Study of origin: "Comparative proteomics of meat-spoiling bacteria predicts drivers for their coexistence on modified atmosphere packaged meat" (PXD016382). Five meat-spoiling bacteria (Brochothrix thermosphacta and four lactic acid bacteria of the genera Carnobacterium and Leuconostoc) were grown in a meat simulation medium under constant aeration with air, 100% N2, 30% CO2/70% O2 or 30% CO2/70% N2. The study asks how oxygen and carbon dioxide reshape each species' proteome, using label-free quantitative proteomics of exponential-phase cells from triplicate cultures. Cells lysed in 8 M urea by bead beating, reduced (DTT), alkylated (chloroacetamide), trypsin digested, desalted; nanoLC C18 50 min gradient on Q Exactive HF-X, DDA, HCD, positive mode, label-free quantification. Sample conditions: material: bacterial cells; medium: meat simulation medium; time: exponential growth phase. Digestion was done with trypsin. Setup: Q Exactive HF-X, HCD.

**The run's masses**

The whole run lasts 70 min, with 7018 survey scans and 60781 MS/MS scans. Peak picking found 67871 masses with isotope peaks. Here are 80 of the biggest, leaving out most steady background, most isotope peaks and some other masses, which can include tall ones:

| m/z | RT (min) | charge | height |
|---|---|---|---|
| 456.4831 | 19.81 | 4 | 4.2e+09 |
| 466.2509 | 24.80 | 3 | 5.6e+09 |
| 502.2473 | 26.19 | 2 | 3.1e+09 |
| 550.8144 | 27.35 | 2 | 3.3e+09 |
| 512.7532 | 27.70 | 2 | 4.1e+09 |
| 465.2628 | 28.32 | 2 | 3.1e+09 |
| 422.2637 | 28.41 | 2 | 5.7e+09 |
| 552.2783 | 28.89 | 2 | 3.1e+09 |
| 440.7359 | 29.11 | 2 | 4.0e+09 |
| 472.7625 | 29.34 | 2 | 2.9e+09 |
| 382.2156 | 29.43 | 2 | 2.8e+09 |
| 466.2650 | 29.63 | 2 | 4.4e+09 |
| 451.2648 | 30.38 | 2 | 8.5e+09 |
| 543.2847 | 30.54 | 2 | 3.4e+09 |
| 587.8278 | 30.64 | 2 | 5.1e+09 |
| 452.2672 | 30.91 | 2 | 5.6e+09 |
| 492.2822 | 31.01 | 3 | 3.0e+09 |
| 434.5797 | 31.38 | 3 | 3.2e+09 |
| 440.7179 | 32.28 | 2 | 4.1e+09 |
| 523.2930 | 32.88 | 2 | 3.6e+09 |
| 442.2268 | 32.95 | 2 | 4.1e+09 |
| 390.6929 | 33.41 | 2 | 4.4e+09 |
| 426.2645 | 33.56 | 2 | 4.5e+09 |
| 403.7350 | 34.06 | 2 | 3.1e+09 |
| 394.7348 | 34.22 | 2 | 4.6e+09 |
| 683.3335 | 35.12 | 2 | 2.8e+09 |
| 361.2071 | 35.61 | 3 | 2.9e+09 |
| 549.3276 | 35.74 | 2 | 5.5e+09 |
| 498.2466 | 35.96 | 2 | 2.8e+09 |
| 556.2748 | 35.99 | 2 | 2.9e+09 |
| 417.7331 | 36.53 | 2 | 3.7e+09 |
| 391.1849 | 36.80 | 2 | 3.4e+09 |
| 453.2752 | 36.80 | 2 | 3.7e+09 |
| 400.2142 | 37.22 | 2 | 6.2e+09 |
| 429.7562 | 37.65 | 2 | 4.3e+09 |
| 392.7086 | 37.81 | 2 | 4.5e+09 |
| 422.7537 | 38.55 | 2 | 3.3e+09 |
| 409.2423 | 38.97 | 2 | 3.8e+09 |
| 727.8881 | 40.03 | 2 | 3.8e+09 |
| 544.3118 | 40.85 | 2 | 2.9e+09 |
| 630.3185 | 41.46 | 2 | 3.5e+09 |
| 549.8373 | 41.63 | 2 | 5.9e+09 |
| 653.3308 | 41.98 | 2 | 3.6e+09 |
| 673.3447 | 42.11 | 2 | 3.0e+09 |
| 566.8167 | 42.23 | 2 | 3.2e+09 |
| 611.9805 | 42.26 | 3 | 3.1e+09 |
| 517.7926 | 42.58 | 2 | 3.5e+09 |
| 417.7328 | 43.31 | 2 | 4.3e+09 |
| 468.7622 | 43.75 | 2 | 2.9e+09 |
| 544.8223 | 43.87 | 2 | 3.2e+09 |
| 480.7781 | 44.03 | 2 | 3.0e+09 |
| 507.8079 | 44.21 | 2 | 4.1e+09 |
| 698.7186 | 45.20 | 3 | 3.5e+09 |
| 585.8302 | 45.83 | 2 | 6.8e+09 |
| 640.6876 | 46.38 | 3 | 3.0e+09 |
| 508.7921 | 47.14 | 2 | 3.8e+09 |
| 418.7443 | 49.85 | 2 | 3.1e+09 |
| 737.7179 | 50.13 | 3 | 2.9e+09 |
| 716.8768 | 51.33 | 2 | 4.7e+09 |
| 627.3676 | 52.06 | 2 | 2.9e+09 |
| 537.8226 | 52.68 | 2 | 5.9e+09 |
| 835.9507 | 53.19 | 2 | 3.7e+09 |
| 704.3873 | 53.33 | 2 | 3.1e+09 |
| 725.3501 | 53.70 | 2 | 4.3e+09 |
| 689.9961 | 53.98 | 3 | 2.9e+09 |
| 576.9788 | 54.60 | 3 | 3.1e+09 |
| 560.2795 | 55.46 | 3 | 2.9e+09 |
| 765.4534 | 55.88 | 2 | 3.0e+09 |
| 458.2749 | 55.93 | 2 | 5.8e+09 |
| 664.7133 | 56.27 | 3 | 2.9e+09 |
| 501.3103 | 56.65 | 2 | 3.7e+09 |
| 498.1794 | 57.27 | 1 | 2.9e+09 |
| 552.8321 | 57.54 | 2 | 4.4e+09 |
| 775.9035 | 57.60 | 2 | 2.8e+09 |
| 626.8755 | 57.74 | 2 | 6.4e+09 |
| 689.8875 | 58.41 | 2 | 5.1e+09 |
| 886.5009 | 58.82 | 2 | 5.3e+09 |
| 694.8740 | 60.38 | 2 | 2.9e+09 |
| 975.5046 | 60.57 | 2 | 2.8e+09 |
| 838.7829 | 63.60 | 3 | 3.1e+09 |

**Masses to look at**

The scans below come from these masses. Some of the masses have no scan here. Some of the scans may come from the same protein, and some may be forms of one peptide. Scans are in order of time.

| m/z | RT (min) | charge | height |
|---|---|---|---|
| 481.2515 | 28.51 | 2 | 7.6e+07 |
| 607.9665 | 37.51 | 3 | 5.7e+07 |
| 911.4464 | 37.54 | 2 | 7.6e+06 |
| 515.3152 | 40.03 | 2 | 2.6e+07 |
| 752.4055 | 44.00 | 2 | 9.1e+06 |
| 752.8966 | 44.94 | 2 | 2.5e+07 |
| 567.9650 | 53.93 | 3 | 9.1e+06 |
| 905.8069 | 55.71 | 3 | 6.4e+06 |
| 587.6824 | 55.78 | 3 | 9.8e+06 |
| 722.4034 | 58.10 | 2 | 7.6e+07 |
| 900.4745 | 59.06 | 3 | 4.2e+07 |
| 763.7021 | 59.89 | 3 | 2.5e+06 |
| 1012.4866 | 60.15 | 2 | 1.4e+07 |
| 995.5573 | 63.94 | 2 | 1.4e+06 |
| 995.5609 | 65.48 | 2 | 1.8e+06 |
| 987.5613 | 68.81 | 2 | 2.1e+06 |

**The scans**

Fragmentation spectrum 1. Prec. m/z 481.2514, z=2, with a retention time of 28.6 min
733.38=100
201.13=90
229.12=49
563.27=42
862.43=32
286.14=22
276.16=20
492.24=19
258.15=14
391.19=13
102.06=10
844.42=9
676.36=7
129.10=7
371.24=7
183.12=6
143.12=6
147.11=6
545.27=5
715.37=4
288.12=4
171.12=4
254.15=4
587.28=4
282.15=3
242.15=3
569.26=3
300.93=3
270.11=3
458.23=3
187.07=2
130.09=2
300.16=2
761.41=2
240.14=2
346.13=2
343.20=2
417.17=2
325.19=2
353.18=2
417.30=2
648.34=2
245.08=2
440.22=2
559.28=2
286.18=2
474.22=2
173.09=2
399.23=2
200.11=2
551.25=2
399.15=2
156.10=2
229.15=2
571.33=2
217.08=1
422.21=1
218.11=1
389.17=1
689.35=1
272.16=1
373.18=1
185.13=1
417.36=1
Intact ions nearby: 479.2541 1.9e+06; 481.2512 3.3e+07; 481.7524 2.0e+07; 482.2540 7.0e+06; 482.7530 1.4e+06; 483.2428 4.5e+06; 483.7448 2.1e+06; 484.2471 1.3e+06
Proposed peptides:
- VEGIATDEK, probability 99%
Fragment matches: E immonium = 102.06 | y1-18 = 129.10 | y1-17 = 130.09 | internal-GI-28 = 143.12 | y1 = 147.11 | internal-GI = 171.12 | internal-AT = 173.09 | internal-IA = 185.13 | internal-EG = 187.07 | a2 = 201.13 | internal-TD = 217.08 | b2 = 229.12 | internal-GIA = 242.15 | internal-DE = 245.08 | a3 = 258.15 | internal-ATD-18 = 270.11 | y2 = 276.16 | internal-EGI-18 = 282.15 | b3 = 286.14 | internal-ATD = 288.12 | internal-EGI = 300.16 | internal-GIAT = 343.20 | internal-TDE = 346.13 | a4 = 371.24 | y3-18 = 373.18 | y3 = 391.19 | b4 = 399.23 | internal-ATDE = 417.17 | y4-18 = 474.22 | y4 = 492.24 | y5-18 = 545.27 | y5 = 563.27 | y6 = 676.36 | y7-18 = 715.37 | y7 = 733.38 | y8-18 = 844.42 | y8 = 862.43

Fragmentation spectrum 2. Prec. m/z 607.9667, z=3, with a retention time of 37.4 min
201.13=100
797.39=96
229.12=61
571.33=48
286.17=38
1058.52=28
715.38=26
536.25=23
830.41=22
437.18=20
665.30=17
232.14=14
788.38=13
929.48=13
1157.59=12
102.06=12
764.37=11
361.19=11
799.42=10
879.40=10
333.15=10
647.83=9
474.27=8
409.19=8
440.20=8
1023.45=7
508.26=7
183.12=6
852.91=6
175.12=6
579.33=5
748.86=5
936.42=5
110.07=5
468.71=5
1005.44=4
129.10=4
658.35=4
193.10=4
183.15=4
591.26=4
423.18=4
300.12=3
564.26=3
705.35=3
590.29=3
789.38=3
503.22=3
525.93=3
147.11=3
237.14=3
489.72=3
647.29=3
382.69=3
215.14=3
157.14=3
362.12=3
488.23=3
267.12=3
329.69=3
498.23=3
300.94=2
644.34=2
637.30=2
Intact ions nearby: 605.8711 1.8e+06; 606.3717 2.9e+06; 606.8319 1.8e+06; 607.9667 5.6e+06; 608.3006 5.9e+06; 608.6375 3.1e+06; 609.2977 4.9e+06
Proposed peptides:
- VEPSDHVEVDGSPIEGR, probability 99%
Fragment matches: E immonium = 102.06 | H immonium = 110.07 | y1 = 175.12 | a2 = 201.13 | b2 = 229.12 | y2 = 232.14 | internal-HV = 237.14 | y5^2+ = 286.17 | internal-PSD = 300.12 | y6^2+ = 329.69 | b6^2+ = 333.15 | y3 = 361.19 | b7^2+ = 382.69 | internal-PSDH = 437.18 | y4 = 474.27 | internal-PSDHV = 536.25 | y5 = 571.33 | a6 = 637.30 | b6-18 = 647.29 | y12^2+ = 647.83 | y6 = 658.35 | b6 = 665.30 | y13^2+ = 705.35 | y7 = 715.38 | y14^2+ = 748.86 | b7 = 764.37 | y15-18^2+ = 788.38 | y15^2+ = 797.39 | y8 = 830.41 | y16-18^2+ = 852.91 | y9 = 929.48 | y10 = 1058.52 | y11 = 1157.59

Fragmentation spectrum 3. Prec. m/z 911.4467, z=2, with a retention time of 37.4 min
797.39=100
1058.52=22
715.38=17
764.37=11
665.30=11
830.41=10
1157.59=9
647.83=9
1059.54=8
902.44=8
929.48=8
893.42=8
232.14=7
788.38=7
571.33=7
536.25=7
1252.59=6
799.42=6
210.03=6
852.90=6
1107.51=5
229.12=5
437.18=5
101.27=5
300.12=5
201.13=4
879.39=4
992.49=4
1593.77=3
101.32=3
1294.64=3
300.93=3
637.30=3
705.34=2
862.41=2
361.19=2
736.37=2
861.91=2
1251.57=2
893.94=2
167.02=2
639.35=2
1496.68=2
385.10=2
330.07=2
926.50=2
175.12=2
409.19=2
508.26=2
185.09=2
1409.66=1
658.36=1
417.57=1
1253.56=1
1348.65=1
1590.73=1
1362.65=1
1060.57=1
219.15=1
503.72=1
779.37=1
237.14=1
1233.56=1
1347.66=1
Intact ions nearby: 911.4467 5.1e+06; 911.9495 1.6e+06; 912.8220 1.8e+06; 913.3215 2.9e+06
The same neutral mass as scan 2, at another charge and at about the same time. Recurring here: that scan's y7, y8, y9, y10, y11, y12^2+, y13^2+ and y15^2+.
Proposed peptides:
- VEPSDHVEVDGSPIEGR, probability 99%
Fragment matches: y1 = 175.12 | internal-PS = 185.09 | a2 = 201.13 | b2 = 229.12 | y2 = 232.14 | internal-HV = 237.14 | internal-PSD = 300.12 | y3 = 361.19 | internal-PSDH = 437.18 | internal-PSDHV = 536.25 | y5 = 571.33 | a6 = 637.30 | y12^2+ = 647.83 | y6 = 658.36 | b6 = 665.30 | y13^2+ = 705.34 | y7 = 715.38 | a7 = 736.37 | b7 = 764.37 | y15-18^2+ = 788.38 | y15^2+ = 797.39 | y8 = 830.41 | y16-18^2+ = 852.90 | y16^2+ = 861.91 | y16^2+ isotope = 862.41 | b8 = 893.42 | precursor-18^2+ = 902.44 | y9 = 929.48 | b9 = 992.49 | y10 = 1058.52 | b10 = 1107.51 | y11 = 1157.59 | b12-18 = 1233.56 | b12 = 1251.57 | y12 = 1294.64 | y13 = 1409.66 | b15 = 1590.73 | y15 = 1593.77

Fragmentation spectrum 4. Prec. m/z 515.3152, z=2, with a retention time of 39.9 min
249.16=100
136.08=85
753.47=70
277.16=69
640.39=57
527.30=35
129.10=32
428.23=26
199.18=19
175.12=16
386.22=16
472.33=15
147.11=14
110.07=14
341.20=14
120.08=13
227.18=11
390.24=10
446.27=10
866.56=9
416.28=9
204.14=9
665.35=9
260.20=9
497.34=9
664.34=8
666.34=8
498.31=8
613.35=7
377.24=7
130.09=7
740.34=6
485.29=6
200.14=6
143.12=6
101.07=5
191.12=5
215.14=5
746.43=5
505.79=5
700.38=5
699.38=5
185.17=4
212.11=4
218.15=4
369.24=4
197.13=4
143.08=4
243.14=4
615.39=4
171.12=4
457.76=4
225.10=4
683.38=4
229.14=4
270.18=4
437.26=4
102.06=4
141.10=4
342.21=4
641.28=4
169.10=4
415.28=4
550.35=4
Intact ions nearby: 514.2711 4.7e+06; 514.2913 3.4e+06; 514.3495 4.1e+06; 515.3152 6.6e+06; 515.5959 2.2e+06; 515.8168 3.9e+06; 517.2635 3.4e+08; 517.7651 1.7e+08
Proposed peptides:
- YLILVSHGK, probability 99%
Fragment matches: H immonium = 110.07 | y1-18 = 129.10 | y1-17 = 130.09 | Y immonium = 136.08 | y1 = 147.11 | internal-LI-28 = 199.18 | y2 = 204.14 | internal-SH = 225.10 | internal-LI = 227.18 | a2 = 249.16 | b2 = 277.16 | y3 = 341.20 | y7^2+ = 377.24 | b3 = 390.24 | y4 = 428.23 | internal-LVSH = 437.26 | y5 = 527.30 | y6 = 640.39 | y7 = 753.47 | y8 = 866.56

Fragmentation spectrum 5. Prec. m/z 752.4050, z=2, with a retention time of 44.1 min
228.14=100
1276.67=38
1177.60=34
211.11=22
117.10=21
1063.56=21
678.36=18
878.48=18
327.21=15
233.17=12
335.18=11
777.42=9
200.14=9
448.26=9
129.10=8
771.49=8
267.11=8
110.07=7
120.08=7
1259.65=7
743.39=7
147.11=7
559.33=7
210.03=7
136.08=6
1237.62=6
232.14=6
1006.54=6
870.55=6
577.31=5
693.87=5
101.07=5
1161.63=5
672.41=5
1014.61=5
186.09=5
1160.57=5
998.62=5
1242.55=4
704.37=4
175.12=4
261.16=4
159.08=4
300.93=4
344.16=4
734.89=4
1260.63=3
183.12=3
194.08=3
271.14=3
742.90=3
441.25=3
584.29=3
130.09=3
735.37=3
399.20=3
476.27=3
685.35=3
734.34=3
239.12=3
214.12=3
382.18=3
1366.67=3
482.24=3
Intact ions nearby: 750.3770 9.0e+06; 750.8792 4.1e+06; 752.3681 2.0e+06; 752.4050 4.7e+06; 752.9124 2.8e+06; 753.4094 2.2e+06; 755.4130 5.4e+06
Proposed peptides:
- VQVNGQTVTELGMK, probability 99%
Fragment matches: Q immonium = 101.07 | y1-18 = 129.10 | y1-17 = 130.09 | y1 = 147.11 | internal-GQ = 186.09 | a2 = 200.14 | b2-17 = 211.11 | internal-VN = 214.12 | b2 = 228.14 | internal-VNG = 271.14 | b3 = 327.21 | y3 = 335.18 | internal-QVNG = 399.20 | b4 = 441.25 | y4 = 448.26 | y5 = 577.31 | y6 = 678.36 | y13-18^2+ = 693.87 | y7 = 777.42 | y8 = 878.48 | y9 = 1006.54 | y10 = 1063.56 | y11-17 = 1160.57 | y11 = 1177.60 | y12-17 = 1259.65 | y12 = 1276.67
Looks chimeric with: SAGQYQVVIGNAVAK/2 at m/z 752.92, with b2 = 159.08 | b4 = 344.16 | y6 = 559.33 | y7 = 672.41 | y8 = 771.49 | y9 = 870.55

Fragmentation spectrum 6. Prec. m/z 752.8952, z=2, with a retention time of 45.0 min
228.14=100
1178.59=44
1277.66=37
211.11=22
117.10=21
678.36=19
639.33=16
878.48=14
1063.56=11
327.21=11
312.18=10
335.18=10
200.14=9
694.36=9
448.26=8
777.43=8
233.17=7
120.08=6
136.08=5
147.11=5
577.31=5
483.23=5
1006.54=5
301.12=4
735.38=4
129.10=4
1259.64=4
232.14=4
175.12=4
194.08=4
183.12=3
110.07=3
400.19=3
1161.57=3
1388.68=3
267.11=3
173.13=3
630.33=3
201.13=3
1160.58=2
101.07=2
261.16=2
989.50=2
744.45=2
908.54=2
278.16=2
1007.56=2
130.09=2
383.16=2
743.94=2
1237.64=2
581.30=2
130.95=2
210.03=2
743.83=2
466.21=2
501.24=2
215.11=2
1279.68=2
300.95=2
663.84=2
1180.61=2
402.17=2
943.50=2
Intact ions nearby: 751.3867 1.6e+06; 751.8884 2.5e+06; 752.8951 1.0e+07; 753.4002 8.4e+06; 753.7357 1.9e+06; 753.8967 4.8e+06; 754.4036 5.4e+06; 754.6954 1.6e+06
Compared with scan 5, the neutral mass is about 0.98 Da heavier. Recurring here: that scan's y3, y4, y5, y6, y7, y8, y9 and y10. Moved by the same mass: scan 5's y11 to 1178.59, y12 to 1277.66.
Proposed peptides:
- VQVN[Deamidated]GQTVTELGMK, probability 99%
Fragment matches: Q immonium = 101.07 | y1-18 = 129.10 | y1-17 = 130.09 | y1 = 147.11 | internal-TV-28 = 173.13 | internal-TV-18 = 183.12 | a2 = 200.14 | internal-TV = 201.13 | b2-17 = 211.11 | internal-VN[Deamidated] = 215.11 | b2 = 228.14 | y2 = 278.16 | internal-N[Deamidated]GQ = 301.12 | b3 = 327.21 | y3 = 335.18 | internal-QVN[Deamidated]G = 400.19 | internal-N[Deamidated]GQT = 402.17 | y4 = 448.26 | y5 = 577.31 | y12-18^2+ = 630.33 | y12^2+ = 639.33 | y6 = 678.36 | y13-18^2+ = 694.36 | y7 = 777.43 | y8 = 878.48 | y9-17 = 989.50 | y9 = 1006.54 | y10 = 1063.56 | y11-18 = 1160.58 | y11-17 = 1161.57 | y11 = 1178.59 | y12-18 = 1259.64 | y12 = 1277.66 | y13-17 = 1388.68

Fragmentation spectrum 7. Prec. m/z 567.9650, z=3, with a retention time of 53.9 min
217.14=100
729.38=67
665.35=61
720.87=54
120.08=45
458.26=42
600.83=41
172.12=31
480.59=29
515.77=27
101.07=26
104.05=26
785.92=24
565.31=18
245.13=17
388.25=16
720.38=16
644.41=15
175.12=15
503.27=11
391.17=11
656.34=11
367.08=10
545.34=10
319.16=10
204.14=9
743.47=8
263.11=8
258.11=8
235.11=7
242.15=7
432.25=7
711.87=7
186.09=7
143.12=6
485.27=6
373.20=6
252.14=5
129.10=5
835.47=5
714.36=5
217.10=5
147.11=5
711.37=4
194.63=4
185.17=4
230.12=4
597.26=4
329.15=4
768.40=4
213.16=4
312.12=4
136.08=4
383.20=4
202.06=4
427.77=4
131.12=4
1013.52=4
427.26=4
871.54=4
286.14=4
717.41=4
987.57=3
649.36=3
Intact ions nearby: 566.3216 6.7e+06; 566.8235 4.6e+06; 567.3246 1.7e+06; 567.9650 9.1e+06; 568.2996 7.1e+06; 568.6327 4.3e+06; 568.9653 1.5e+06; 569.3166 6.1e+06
Proposed peptides: unidentified

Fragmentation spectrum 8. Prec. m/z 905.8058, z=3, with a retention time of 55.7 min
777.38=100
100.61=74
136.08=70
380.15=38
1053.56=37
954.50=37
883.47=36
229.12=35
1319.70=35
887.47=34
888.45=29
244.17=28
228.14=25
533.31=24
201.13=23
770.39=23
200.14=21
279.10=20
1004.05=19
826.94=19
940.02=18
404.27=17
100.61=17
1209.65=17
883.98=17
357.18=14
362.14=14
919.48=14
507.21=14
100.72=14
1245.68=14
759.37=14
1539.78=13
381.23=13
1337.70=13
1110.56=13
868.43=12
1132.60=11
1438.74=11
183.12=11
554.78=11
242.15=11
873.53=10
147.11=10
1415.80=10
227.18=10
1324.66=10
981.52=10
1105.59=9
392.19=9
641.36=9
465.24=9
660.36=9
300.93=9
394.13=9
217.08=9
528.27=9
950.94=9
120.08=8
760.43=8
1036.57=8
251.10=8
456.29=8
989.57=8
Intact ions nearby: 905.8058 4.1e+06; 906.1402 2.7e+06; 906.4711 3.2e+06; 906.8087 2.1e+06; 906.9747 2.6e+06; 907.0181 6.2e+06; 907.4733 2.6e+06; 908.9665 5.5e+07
Proposed peptides:
- LDYDTTGALLLTNDGVVANQLM[Oxidation]HPK, probability 99%
Fragment matches: Y immonium = 136.08 | y1 = 147.11 | a2 = 201.13 | b2 = 229.12 | internal-GAL = 242.15 | y2 = 244.17 | internal-YDT-18 = 362.14 | internal-YDT = 380.15 | y3 = 381.23 | b3 = 392.19 | internal-DYD = 394.13 | b4 = 507.21 | y4 = 528.27 | y5 = 641.36 | y14^2+ = 770.39 | y15^2+ = 826.94 | y17^2+ = 940.02 | y8 = 954.50 | y9-64 = 989.57 | y19^2+ = 1004.05 | y9 = 1053.56 | y11 = 1209.65 | y14 = 1539.78

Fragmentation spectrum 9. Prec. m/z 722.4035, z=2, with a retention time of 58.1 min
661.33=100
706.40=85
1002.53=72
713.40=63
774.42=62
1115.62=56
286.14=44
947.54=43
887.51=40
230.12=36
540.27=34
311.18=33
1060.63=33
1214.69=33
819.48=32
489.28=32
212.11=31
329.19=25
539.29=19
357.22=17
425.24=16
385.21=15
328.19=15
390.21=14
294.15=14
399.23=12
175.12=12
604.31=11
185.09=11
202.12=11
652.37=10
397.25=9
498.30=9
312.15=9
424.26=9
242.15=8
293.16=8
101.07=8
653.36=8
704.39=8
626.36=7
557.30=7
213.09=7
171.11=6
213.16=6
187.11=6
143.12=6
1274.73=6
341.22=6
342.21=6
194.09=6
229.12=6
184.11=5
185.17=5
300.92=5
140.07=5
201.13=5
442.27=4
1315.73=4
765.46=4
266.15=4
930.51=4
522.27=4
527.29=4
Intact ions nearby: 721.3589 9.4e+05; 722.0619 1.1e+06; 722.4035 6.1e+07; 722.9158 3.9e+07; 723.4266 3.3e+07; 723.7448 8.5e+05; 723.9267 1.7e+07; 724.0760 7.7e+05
Proposed peptides:
- QTVIDLLGDVSQR, probability 99%
Fragment matches: a1 = 101.07 | y1 = 175.12 | internal-VI-28 = 185.17 | internal-VS = 187.11 | internal-TV = 201.13 | a2 = 202.12 | b2-18 = 212.11 | b2-17 = 213.09 | internal-VI = 213.16 | internal-ID = 229.12 | b2 = 230.12 | b3-18 = 311.18 | internal-VID = 328.19 | b3 = 329.19 | internal-IDL = 342.21 | y3 = 390.21 | internal-DLLG = 399.23 | b4-18 = 424.26 | b4-17 = 425.24 | b4 = 442.27 | y4 = 489.28 | b5-18 = 539.29 | b5-17 = 540.27 | b5 = 557.30 | y5 = 604.31 | b6-18 = 652.37 | b6-17 = 653.36 | y6 = 661.33 | precursor-18^2+ = 713.40 | b7-18 = 765.46 | y7 = 774.42 | y8 = 887.51 | y9 = 1002.53 | y10 = 1115.62 | y11 = 1214.69 | y12 = 1315.73
Looks chimeric with: VADVLQIPAYLSR/2 at m/z 722.92, with b2 = 171.11 | b3 = 286.14 | b4 = 385.21 | b5 = 498.30 | b6 = 626.36 | y6 = 706.40 | y7 = 819.48 | y8 = 947.54 | y9 = 1060.63 | y11 = 1274.73

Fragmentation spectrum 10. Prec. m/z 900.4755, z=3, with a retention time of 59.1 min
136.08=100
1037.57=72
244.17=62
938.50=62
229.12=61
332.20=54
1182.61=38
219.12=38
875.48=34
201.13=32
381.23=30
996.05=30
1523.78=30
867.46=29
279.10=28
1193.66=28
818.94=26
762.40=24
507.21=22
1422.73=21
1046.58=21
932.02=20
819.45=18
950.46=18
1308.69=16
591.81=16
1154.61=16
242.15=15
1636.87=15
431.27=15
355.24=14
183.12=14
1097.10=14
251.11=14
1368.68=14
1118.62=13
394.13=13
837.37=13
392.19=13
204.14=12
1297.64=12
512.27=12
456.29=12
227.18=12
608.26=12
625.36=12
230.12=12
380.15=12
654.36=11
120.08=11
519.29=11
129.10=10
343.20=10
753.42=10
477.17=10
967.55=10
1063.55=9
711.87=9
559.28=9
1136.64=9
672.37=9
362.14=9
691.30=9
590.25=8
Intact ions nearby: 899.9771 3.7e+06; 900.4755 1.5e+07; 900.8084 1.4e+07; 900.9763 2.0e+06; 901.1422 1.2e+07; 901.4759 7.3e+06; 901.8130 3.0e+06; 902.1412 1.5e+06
Against scan 8, this peptide measures about 15.99 Da lighter. Shared peaks include that scan's b2, b3, b4, y2 and y3. Moved by the same mass: that scan's y4 to 512.27, y8 to 938.50, y9 to 1037.57, y11 to 1193.66, y14 to 1523.78.
Proposed peptides:
- LDYDTTGALLLTNDGVVANQLMHPK, probability 99%
Fragment matches: y1-18 = 129.10 | Y immonium = 136.08 | a2 = 201.13 | internal-LL = 227.18 | b2 = 229.12 | internal-TGA = 230.12 | internal-QL = 242.15 | y2 = 244.17 | internal-DY-28 = 251.11 | internal-DY = 279.10 | internal-TGAL = 343.20 | internal-GALL = 355.24 | internal-YDT-18 = 362.14 | internal-YDT = 380.15 | y3 = 381.23 | b3 = 392.19 | internal-DYD = 394.13 | b4 = 507.21 | y4 = 512.27 | y9^2+ = 519.29 | b5-18 = 590.25 | b5 = 608.26 | b6-18 = 691.30 | y13^2+ = 711.87 | y6 = 753.42 | y14^2+ = 762.40 | y15^2+ = 818.94 | b8 = 837.37 | y7 = 867.46 | y16^2+ = 875.48 | y17^2+ = 932.02 | y8 = 938.50 | b9 = 950.46 | y18^2+ = 967.55 | y19^2+ = 996.05 | y9 = 1037.57 | y20^2+ = 1046.58 | b10 = 1063.55 | y21^2+ = 1097.10 | y10 = 1136.64 | y22^2+ = 1154.61 | y11 = 1193.66 | y12 = 1308.69 | y13 = 1422.73 | y14 = 1523.78 | y15 = 1636.87
Looks chimeric with: AFIVADPGM[Oxidation]VQFGFVGK/2 at m/z 899.97, with y2 = 204.14 | b2 = 219.12 | b3 = 332.20 | b4 = 431.27 | y11 = 1182.61 | y12 = 1297.64 | y13 = 1368.68

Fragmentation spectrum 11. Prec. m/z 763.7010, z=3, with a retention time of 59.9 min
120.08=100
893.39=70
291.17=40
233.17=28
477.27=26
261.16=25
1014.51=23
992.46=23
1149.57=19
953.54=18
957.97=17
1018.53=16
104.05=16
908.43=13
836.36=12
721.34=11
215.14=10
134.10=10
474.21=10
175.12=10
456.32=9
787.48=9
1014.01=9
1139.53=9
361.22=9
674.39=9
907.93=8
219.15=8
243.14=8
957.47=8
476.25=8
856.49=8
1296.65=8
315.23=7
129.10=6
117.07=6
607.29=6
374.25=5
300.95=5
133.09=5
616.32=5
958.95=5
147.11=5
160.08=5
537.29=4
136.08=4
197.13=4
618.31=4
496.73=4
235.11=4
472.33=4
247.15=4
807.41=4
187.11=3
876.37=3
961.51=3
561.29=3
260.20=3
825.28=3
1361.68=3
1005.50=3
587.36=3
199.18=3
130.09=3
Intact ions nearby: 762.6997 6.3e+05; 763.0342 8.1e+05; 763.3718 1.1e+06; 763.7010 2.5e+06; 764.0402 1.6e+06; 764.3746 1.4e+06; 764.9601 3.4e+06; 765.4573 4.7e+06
Proposed peptides:
- FSEGLKDALGMFVGDNMDSVR as its M+1 isotope, probability 99%
Fragment matches: M immonium = 104.05 | F immonium = 120.08 | y1 = 175.12 | internal-SV = 187.11 | internal-FV-28 = 219.15 | b2 = 235.11 | internal-FV = 247.15 | y3 = 361.22 | y4 = 476.25 | y9^2+ = 496.73 | y5 = 607.29 | y6 = 721.34 | y7 = 836.36 | y8-17 = 876.37 | y8 = 893.39 | b9 = 961.51 | y9 = 992.46 | b10 = 1018.53 | y10 = 1139.53 | b11 = 1149.57 | b12 = 1296.65

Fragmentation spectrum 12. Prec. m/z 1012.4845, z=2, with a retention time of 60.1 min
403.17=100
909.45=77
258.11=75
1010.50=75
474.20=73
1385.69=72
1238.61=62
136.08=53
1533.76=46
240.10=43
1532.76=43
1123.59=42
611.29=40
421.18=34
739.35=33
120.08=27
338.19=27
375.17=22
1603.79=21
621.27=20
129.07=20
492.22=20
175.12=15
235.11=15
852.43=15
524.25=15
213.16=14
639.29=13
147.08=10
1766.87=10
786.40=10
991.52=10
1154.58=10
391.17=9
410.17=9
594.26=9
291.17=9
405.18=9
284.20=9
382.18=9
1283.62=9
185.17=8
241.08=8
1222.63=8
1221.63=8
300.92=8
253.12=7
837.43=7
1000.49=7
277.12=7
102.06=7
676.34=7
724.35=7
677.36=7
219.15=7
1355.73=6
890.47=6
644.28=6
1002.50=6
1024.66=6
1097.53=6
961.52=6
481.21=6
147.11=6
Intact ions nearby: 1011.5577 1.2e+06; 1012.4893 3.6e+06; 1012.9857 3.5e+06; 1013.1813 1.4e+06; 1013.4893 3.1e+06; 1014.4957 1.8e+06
Proposed peptides:
- EQYAFFDLTGLQSGEYR, probability 99%
Fragment matches: a1 = 102.06 | F immonium = 120.08 | Y immonium = 136.08 | y1 = 175.12 | internal-YA = 235.11 | b2-18 = 240.10 | b2-17 = 241.08 | b2 = 258.11 | y2 = 338.19 | internal-YAF = 382.18 | b3-18 = 403.17 | internal-FFD = 410.17 | b3 = 421.18 | b4-18 = 474.20 | internal-AFFD = 481.21 | b4 = 492.22 | y4 = 524.25 | y5-17 = 594.26 | y5 = 611.29 | b5-18 = 621.27 | b5 = 639.29 | y6 = 739.35 | y7 = 852.43 | y8 = 909.45 | y9 = 1010.50 | y10 = 1123.59 | y11 = 1238.61 | y12 = 1385.69 | y13 = 1532.76 | y13 isotope = 1533.76 | y14 = 1603.79 | y15 = 1766.87
Looks chimeric with: VLAVDPVYHAQNEAFVEYTTLDDALSR/3 at m/z 1012.85, with b2 = 213.16 | b3 = 284.20 | y6 = 676.34 | y8 = 890.47 | y9 = 991.52 | y10 = 1154.58 | y11 = 1283.62

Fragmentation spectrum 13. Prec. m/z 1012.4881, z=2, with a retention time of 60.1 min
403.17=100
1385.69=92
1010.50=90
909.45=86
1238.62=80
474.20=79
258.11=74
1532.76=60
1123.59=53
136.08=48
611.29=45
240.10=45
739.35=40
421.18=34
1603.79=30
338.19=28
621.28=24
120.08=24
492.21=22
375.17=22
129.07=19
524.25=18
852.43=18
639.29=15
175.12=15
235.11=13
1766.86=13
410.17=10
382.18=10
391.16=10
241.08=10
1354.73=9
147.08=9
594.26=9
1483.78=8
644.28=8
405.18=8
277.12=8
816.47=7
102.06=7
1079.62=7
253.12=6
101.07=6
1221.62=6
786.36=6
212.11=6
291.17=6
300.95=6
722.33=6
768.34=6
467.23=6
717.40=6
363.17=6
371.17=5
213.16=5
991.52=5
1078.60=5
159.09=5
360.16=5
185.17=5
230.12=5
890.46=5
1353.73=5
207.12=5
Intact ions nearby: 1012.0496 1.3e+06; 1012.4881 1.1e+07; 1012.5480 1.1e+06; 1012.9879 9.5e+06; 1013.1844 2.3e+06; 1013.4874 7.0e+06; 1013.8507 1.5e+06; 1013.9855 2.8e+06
Same precursor as scan 12 and at about the same time. Recurring here: that scan's y8, y9, y10, y11, y12, y13, y14 and y15.
Proposed peptides:
- EQYAFFDLTGLQSGEYR, probability 99%
Fragment matches: Q immonium = 101.07 | a1 = 102.06 | F immonium = 120.08 | Y immonium = 136.08 | y1 = 175.12 | internal-YA-28 = 207.12 | a2 = 230.12 | internal-YA = 235.11 | b2-18 = 240.10 | b2-17 = 241.08 | b2 = 258.11 | y2 = 338.19 | internal-QYA = 363.17 | internal-YAF = 382.18 | b3-18 = 403.17 | b3 = 421.18 | y3 = 467.23 | b4-18 = 474.20 | b4 = 492.21 | y4 = 524.25 | y5-17 = 594.26 | y5 = 611.29 | b5-18 = 621.28 | b5 = 639.29 | y6-17 = 722.33 | y6 = 739.35 | b6-18 = 768.34 | y7 = 852.43 | y8 = 909.45 | y9 = 1010.50 | y10 = 1123.59 | y11 = 1238.62 | y12 = 1385.69 | y13 = 1532.76 | y14 = 1603.79 | y15 = 1766.86
Looks chimeric with: AIQNLEFQYVVATDLAAR/2 at m/z 1011.55, with y7 = 717.40 | y8 = 816.47 | y10 = 1078.60 | y12 = 1353.73

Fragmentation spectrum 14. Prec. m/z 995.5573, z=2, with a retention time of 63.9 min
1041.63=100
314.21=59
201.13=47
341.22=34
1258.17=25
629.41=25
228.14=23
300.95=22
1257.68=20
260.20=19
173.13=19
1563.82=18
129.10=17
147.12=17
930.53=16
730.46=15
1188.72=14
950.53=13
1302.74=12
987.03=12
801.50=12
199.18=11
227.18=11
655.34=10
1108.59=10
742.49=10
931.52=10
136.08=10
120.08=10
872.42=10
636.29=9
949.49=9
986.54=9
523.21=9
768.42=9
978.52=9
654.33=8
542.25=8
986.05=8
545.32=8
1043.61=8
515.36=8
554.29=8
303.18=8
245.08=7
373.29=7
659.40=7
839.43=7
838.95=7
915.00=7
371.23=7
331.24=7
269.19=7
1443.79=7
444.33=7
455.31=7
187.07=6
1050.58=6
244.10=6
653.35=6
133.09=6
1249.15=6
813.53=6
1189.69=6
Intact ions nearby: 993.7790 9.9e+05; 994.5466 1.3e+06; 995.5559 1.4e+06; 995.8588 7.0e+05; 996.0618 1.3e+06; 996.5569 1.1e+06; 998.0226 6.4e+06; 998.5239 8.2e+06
Proposed peptides:
- SIILGGM[Oxidation]NFPMALNAAILK, probability 99%
Fragment matches: F immonium = 120.08 | y1-18 = 129.10 | y1 = 147.12 | a2 = 173.13 | internal-II-28 = 199.18 | b2 = 201.13 | internal-II = 227.18 | internal-LN = 228.14 | y2 = 260.20 | b3 = 314.21 | internal-ILGG = 341.22 | y3 = 373.29 | y4 = 444.33 | y5 = 515.36 | y6 = 629.41 | y7 = 742.49 | y8 = 813.53 | y16^2+ = 838.95 | b9 = 949.49 | y10 = 1041.63 | y12 = 1302.74 | y15 = 1563.82

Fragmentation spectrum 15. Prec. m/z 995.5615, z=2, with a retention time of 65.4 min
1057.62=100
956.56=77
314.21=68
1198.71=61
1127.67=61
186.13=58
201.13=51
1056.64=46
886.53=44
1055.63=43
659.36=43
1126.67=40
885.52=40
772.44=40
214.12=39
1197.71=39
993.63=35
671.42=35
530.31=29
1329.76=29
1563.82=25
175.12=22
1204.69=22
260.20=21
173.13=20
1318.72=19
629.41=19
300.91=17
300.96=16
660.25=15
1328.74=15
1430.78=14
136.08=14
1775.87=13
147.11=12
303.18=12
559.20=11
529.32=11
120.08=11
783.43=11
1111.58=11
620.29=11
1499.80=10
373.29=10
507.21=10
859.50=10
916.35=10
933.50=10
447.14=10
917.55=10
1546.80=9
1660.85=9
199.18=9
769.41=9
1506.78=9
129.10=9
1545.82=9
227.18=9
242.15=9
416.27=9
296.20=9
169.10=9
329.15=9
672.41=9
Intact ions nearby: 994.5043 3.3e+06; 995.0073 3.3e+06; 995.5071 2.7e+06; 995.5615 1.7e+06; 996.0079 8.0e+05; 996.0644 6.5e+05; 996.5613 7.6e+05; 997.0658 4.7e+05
Same precursor as scan 14. A modification may sit on another residue here, which would move the fragments between the two sites. The peaks in common include that scan's b2, b3, y1, y2, y3, y6 and y15.
Proposed peptides:
- SIILGGMNFPM[Oxidation]ALNAAILK, probability 99%
Fragment matches: F immonium = 120.08 | y1-18 = 129.10 | y1 = 147.11 | a2 = 173.13 | b2 = 201.13 | y2 = 260.20 | b3-18 = 296.20 | b3 = 314.21 | y3 = 373.29 | y10^2+ = 529.32 | y6 = 629.41 | b8-17 = 769.41 | b9 = 933.50 | y10-64 = 993.63 | y10 = 1057.62 | y11 = 1204.69 | y12 = 1318.72 | y14 = 1506.78 | b15 = 1546.80 | y15 = 1563.82
Looks chimeric with: NVDDDTMAAVALIENLQR/2 at m/z 994.51, with y1 = 175.12 | b2 = 214.12 | y2 = 303.18 | b3 = 329.15 | y3 = 416.27 | y4 = 530.31 | b5 = 559.20 | y5 = 659.36 | b6 = 660.25 | y6 = 772.44 | y7 = 885.52 | y8 = 956.56 | y9 = 1055.63 | y10 = 1126.67 | y11 = 1197.71

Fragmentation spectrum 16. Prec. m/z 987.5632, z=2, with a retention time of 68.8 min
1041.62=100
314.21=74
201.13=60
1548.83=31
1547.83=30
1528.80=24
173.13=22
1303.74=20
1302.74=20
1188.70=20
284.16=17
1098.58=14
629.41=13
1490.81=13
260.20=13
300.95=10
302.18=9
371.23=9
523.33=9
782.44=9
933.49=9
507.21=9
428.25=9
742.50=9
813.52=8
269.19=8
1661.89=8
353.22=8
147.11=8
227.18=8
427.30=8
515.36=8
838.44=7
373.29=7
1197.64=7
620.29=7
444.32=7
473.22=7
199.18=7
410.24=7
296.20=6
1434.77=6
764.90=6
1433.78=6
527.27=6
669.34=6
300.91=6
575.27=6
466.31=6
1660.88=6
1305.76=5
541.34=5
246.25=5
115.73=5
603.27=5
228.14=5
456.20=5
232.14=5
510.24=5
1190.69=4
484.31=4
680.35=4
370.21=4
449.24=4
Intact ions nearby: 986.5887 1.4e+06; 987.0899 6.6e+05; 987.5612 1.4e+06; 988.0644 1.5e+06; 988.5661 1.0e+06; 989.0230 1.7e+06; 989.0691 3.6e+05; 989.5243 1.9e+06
Relative to scan 14, this peptide measures about 15.99 Da lighter. Shared peaks include that scan's y2, y3, y4, y5, y6, y8, y10 and y12. Shifted by that mass: scan 14's b9 to 933.49, y15 to 1547.83.
Proposed peptides:
- SIILGGMNFPMALNAAILK, probability 99%
Fragment matches: y1 = 147.11 | a2 = 173.13 | internal-II-28 = 199.18 | b2 = 201.13 | internal-II = 227.18 | internal-LN = 228.14 | y2 = 260.20 | b3-18 = 296.20 | b3 = 314.21 | internal-ALNA = 370.21 | y3 = 373.29 | b4 = 427.30 | y4 = 444.32 | b5-18 = 466.31 | y5 = 515.36 | b6-18 = 523.33 | internal-PMALN = 527.27 | b6 = 541.34 | y6 = 629.41 | y8 = 813.52 | b9 = 933.49 | y10 = 1041.62 | y11 = 1188.70 | y12 = 1302.74 | y12 isotope = 1303.74 | y13 = 1433.78 | y13 isotope = 1434.77 | y14 = 1490.81 | y15 = 1547.83 | y15 isotope = 1548.83

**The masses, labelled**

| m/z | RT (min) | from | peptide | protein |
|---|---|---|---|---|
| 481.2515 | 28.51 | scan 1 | VEGIATDEK | Pseudouridine synthase (A0AB35G0T3) |
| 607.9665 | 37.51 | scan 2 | VEPSDHVEVDGSPIEGR | Pseudouridine synthase (A0AB35G0T3) |
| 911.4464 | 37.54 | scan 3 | VEPSDHVEVDGSPIEGR | Pseudouridine synthase (A0AB35G0T3) |
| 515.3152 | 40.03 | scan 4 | YLILVSHGK | PTS fructose transporter subunit IIA (A0AB35G0X1) |
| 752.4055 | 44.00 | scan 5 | VQVNGQTVTELGMK | Pseudouridine synthase (A0AB35G0T3) |
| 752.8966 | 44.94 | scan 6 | VQVN[Deamidated]GQTVTELGMK | Pseudouridine synthase (A0AB35G0T3) |
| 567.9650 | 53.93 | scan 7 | unassigned | - |
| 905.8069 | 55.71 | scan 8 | LDYDTTGALLLTNDGVVANQLM[Oxidation]HPK | Pseudouridine synthase (A0AB35G0T3) |
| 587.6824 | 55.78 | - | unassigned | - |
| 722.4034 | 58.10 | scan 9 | QTVIDLLGDVSQR | Pseudouridine synthase (A0AB35G0T3) |
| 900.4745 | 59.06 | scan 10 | LDYDTTGALLLTNDGVVANQLMHPK | Pseudouridine synthase (A0AB35G0T3) |
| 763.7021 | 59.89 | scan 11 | FSEGLKDALGMFVGDNMDSVR as its M+1 isotope | PTS fructose transporter subunit IIA (A0AB35G0X1) |
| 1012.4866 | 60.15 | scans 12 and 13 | EQYAFFDLTGLQSGEYR | Pseudouridine synthase (A0AB35G0T3) |
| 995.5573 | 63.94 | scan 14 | SIILGGM[Oxidation]NFPMALNAAILK | PTS fructose transporter subunit IIA (A0AB35G0X1) |
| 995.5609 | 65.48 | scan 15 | SIILGGMNFPM[Oxidation]ALNAAILK | PTS fructose transporter subunit IIA (A0AB35G0X1) |
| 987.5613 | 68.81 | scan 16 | SIILGGMNFPMALNAAILK | PTS fructose transporter subunit IIA (A0AB35G0X1) |

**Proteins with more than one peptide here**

- Scans 1, 2, 3, 5, 6, 8, 9, 10, 12 and 13: 6 peptides of Pseudouridine synthase (KII88_07675, A0AB35G0T3). These scans cover residues 32-62, 87-99, 106-130, 141-149 and 212-228 of its 249 residues.
- Scans 4, 11, 14, 15 and 16: 3 peptides of PTS fructose transporter subunit IIA (KII88_07925, A0AB35G0X1). These scans cover residues 3-32 and 90-108 of its 144 residues.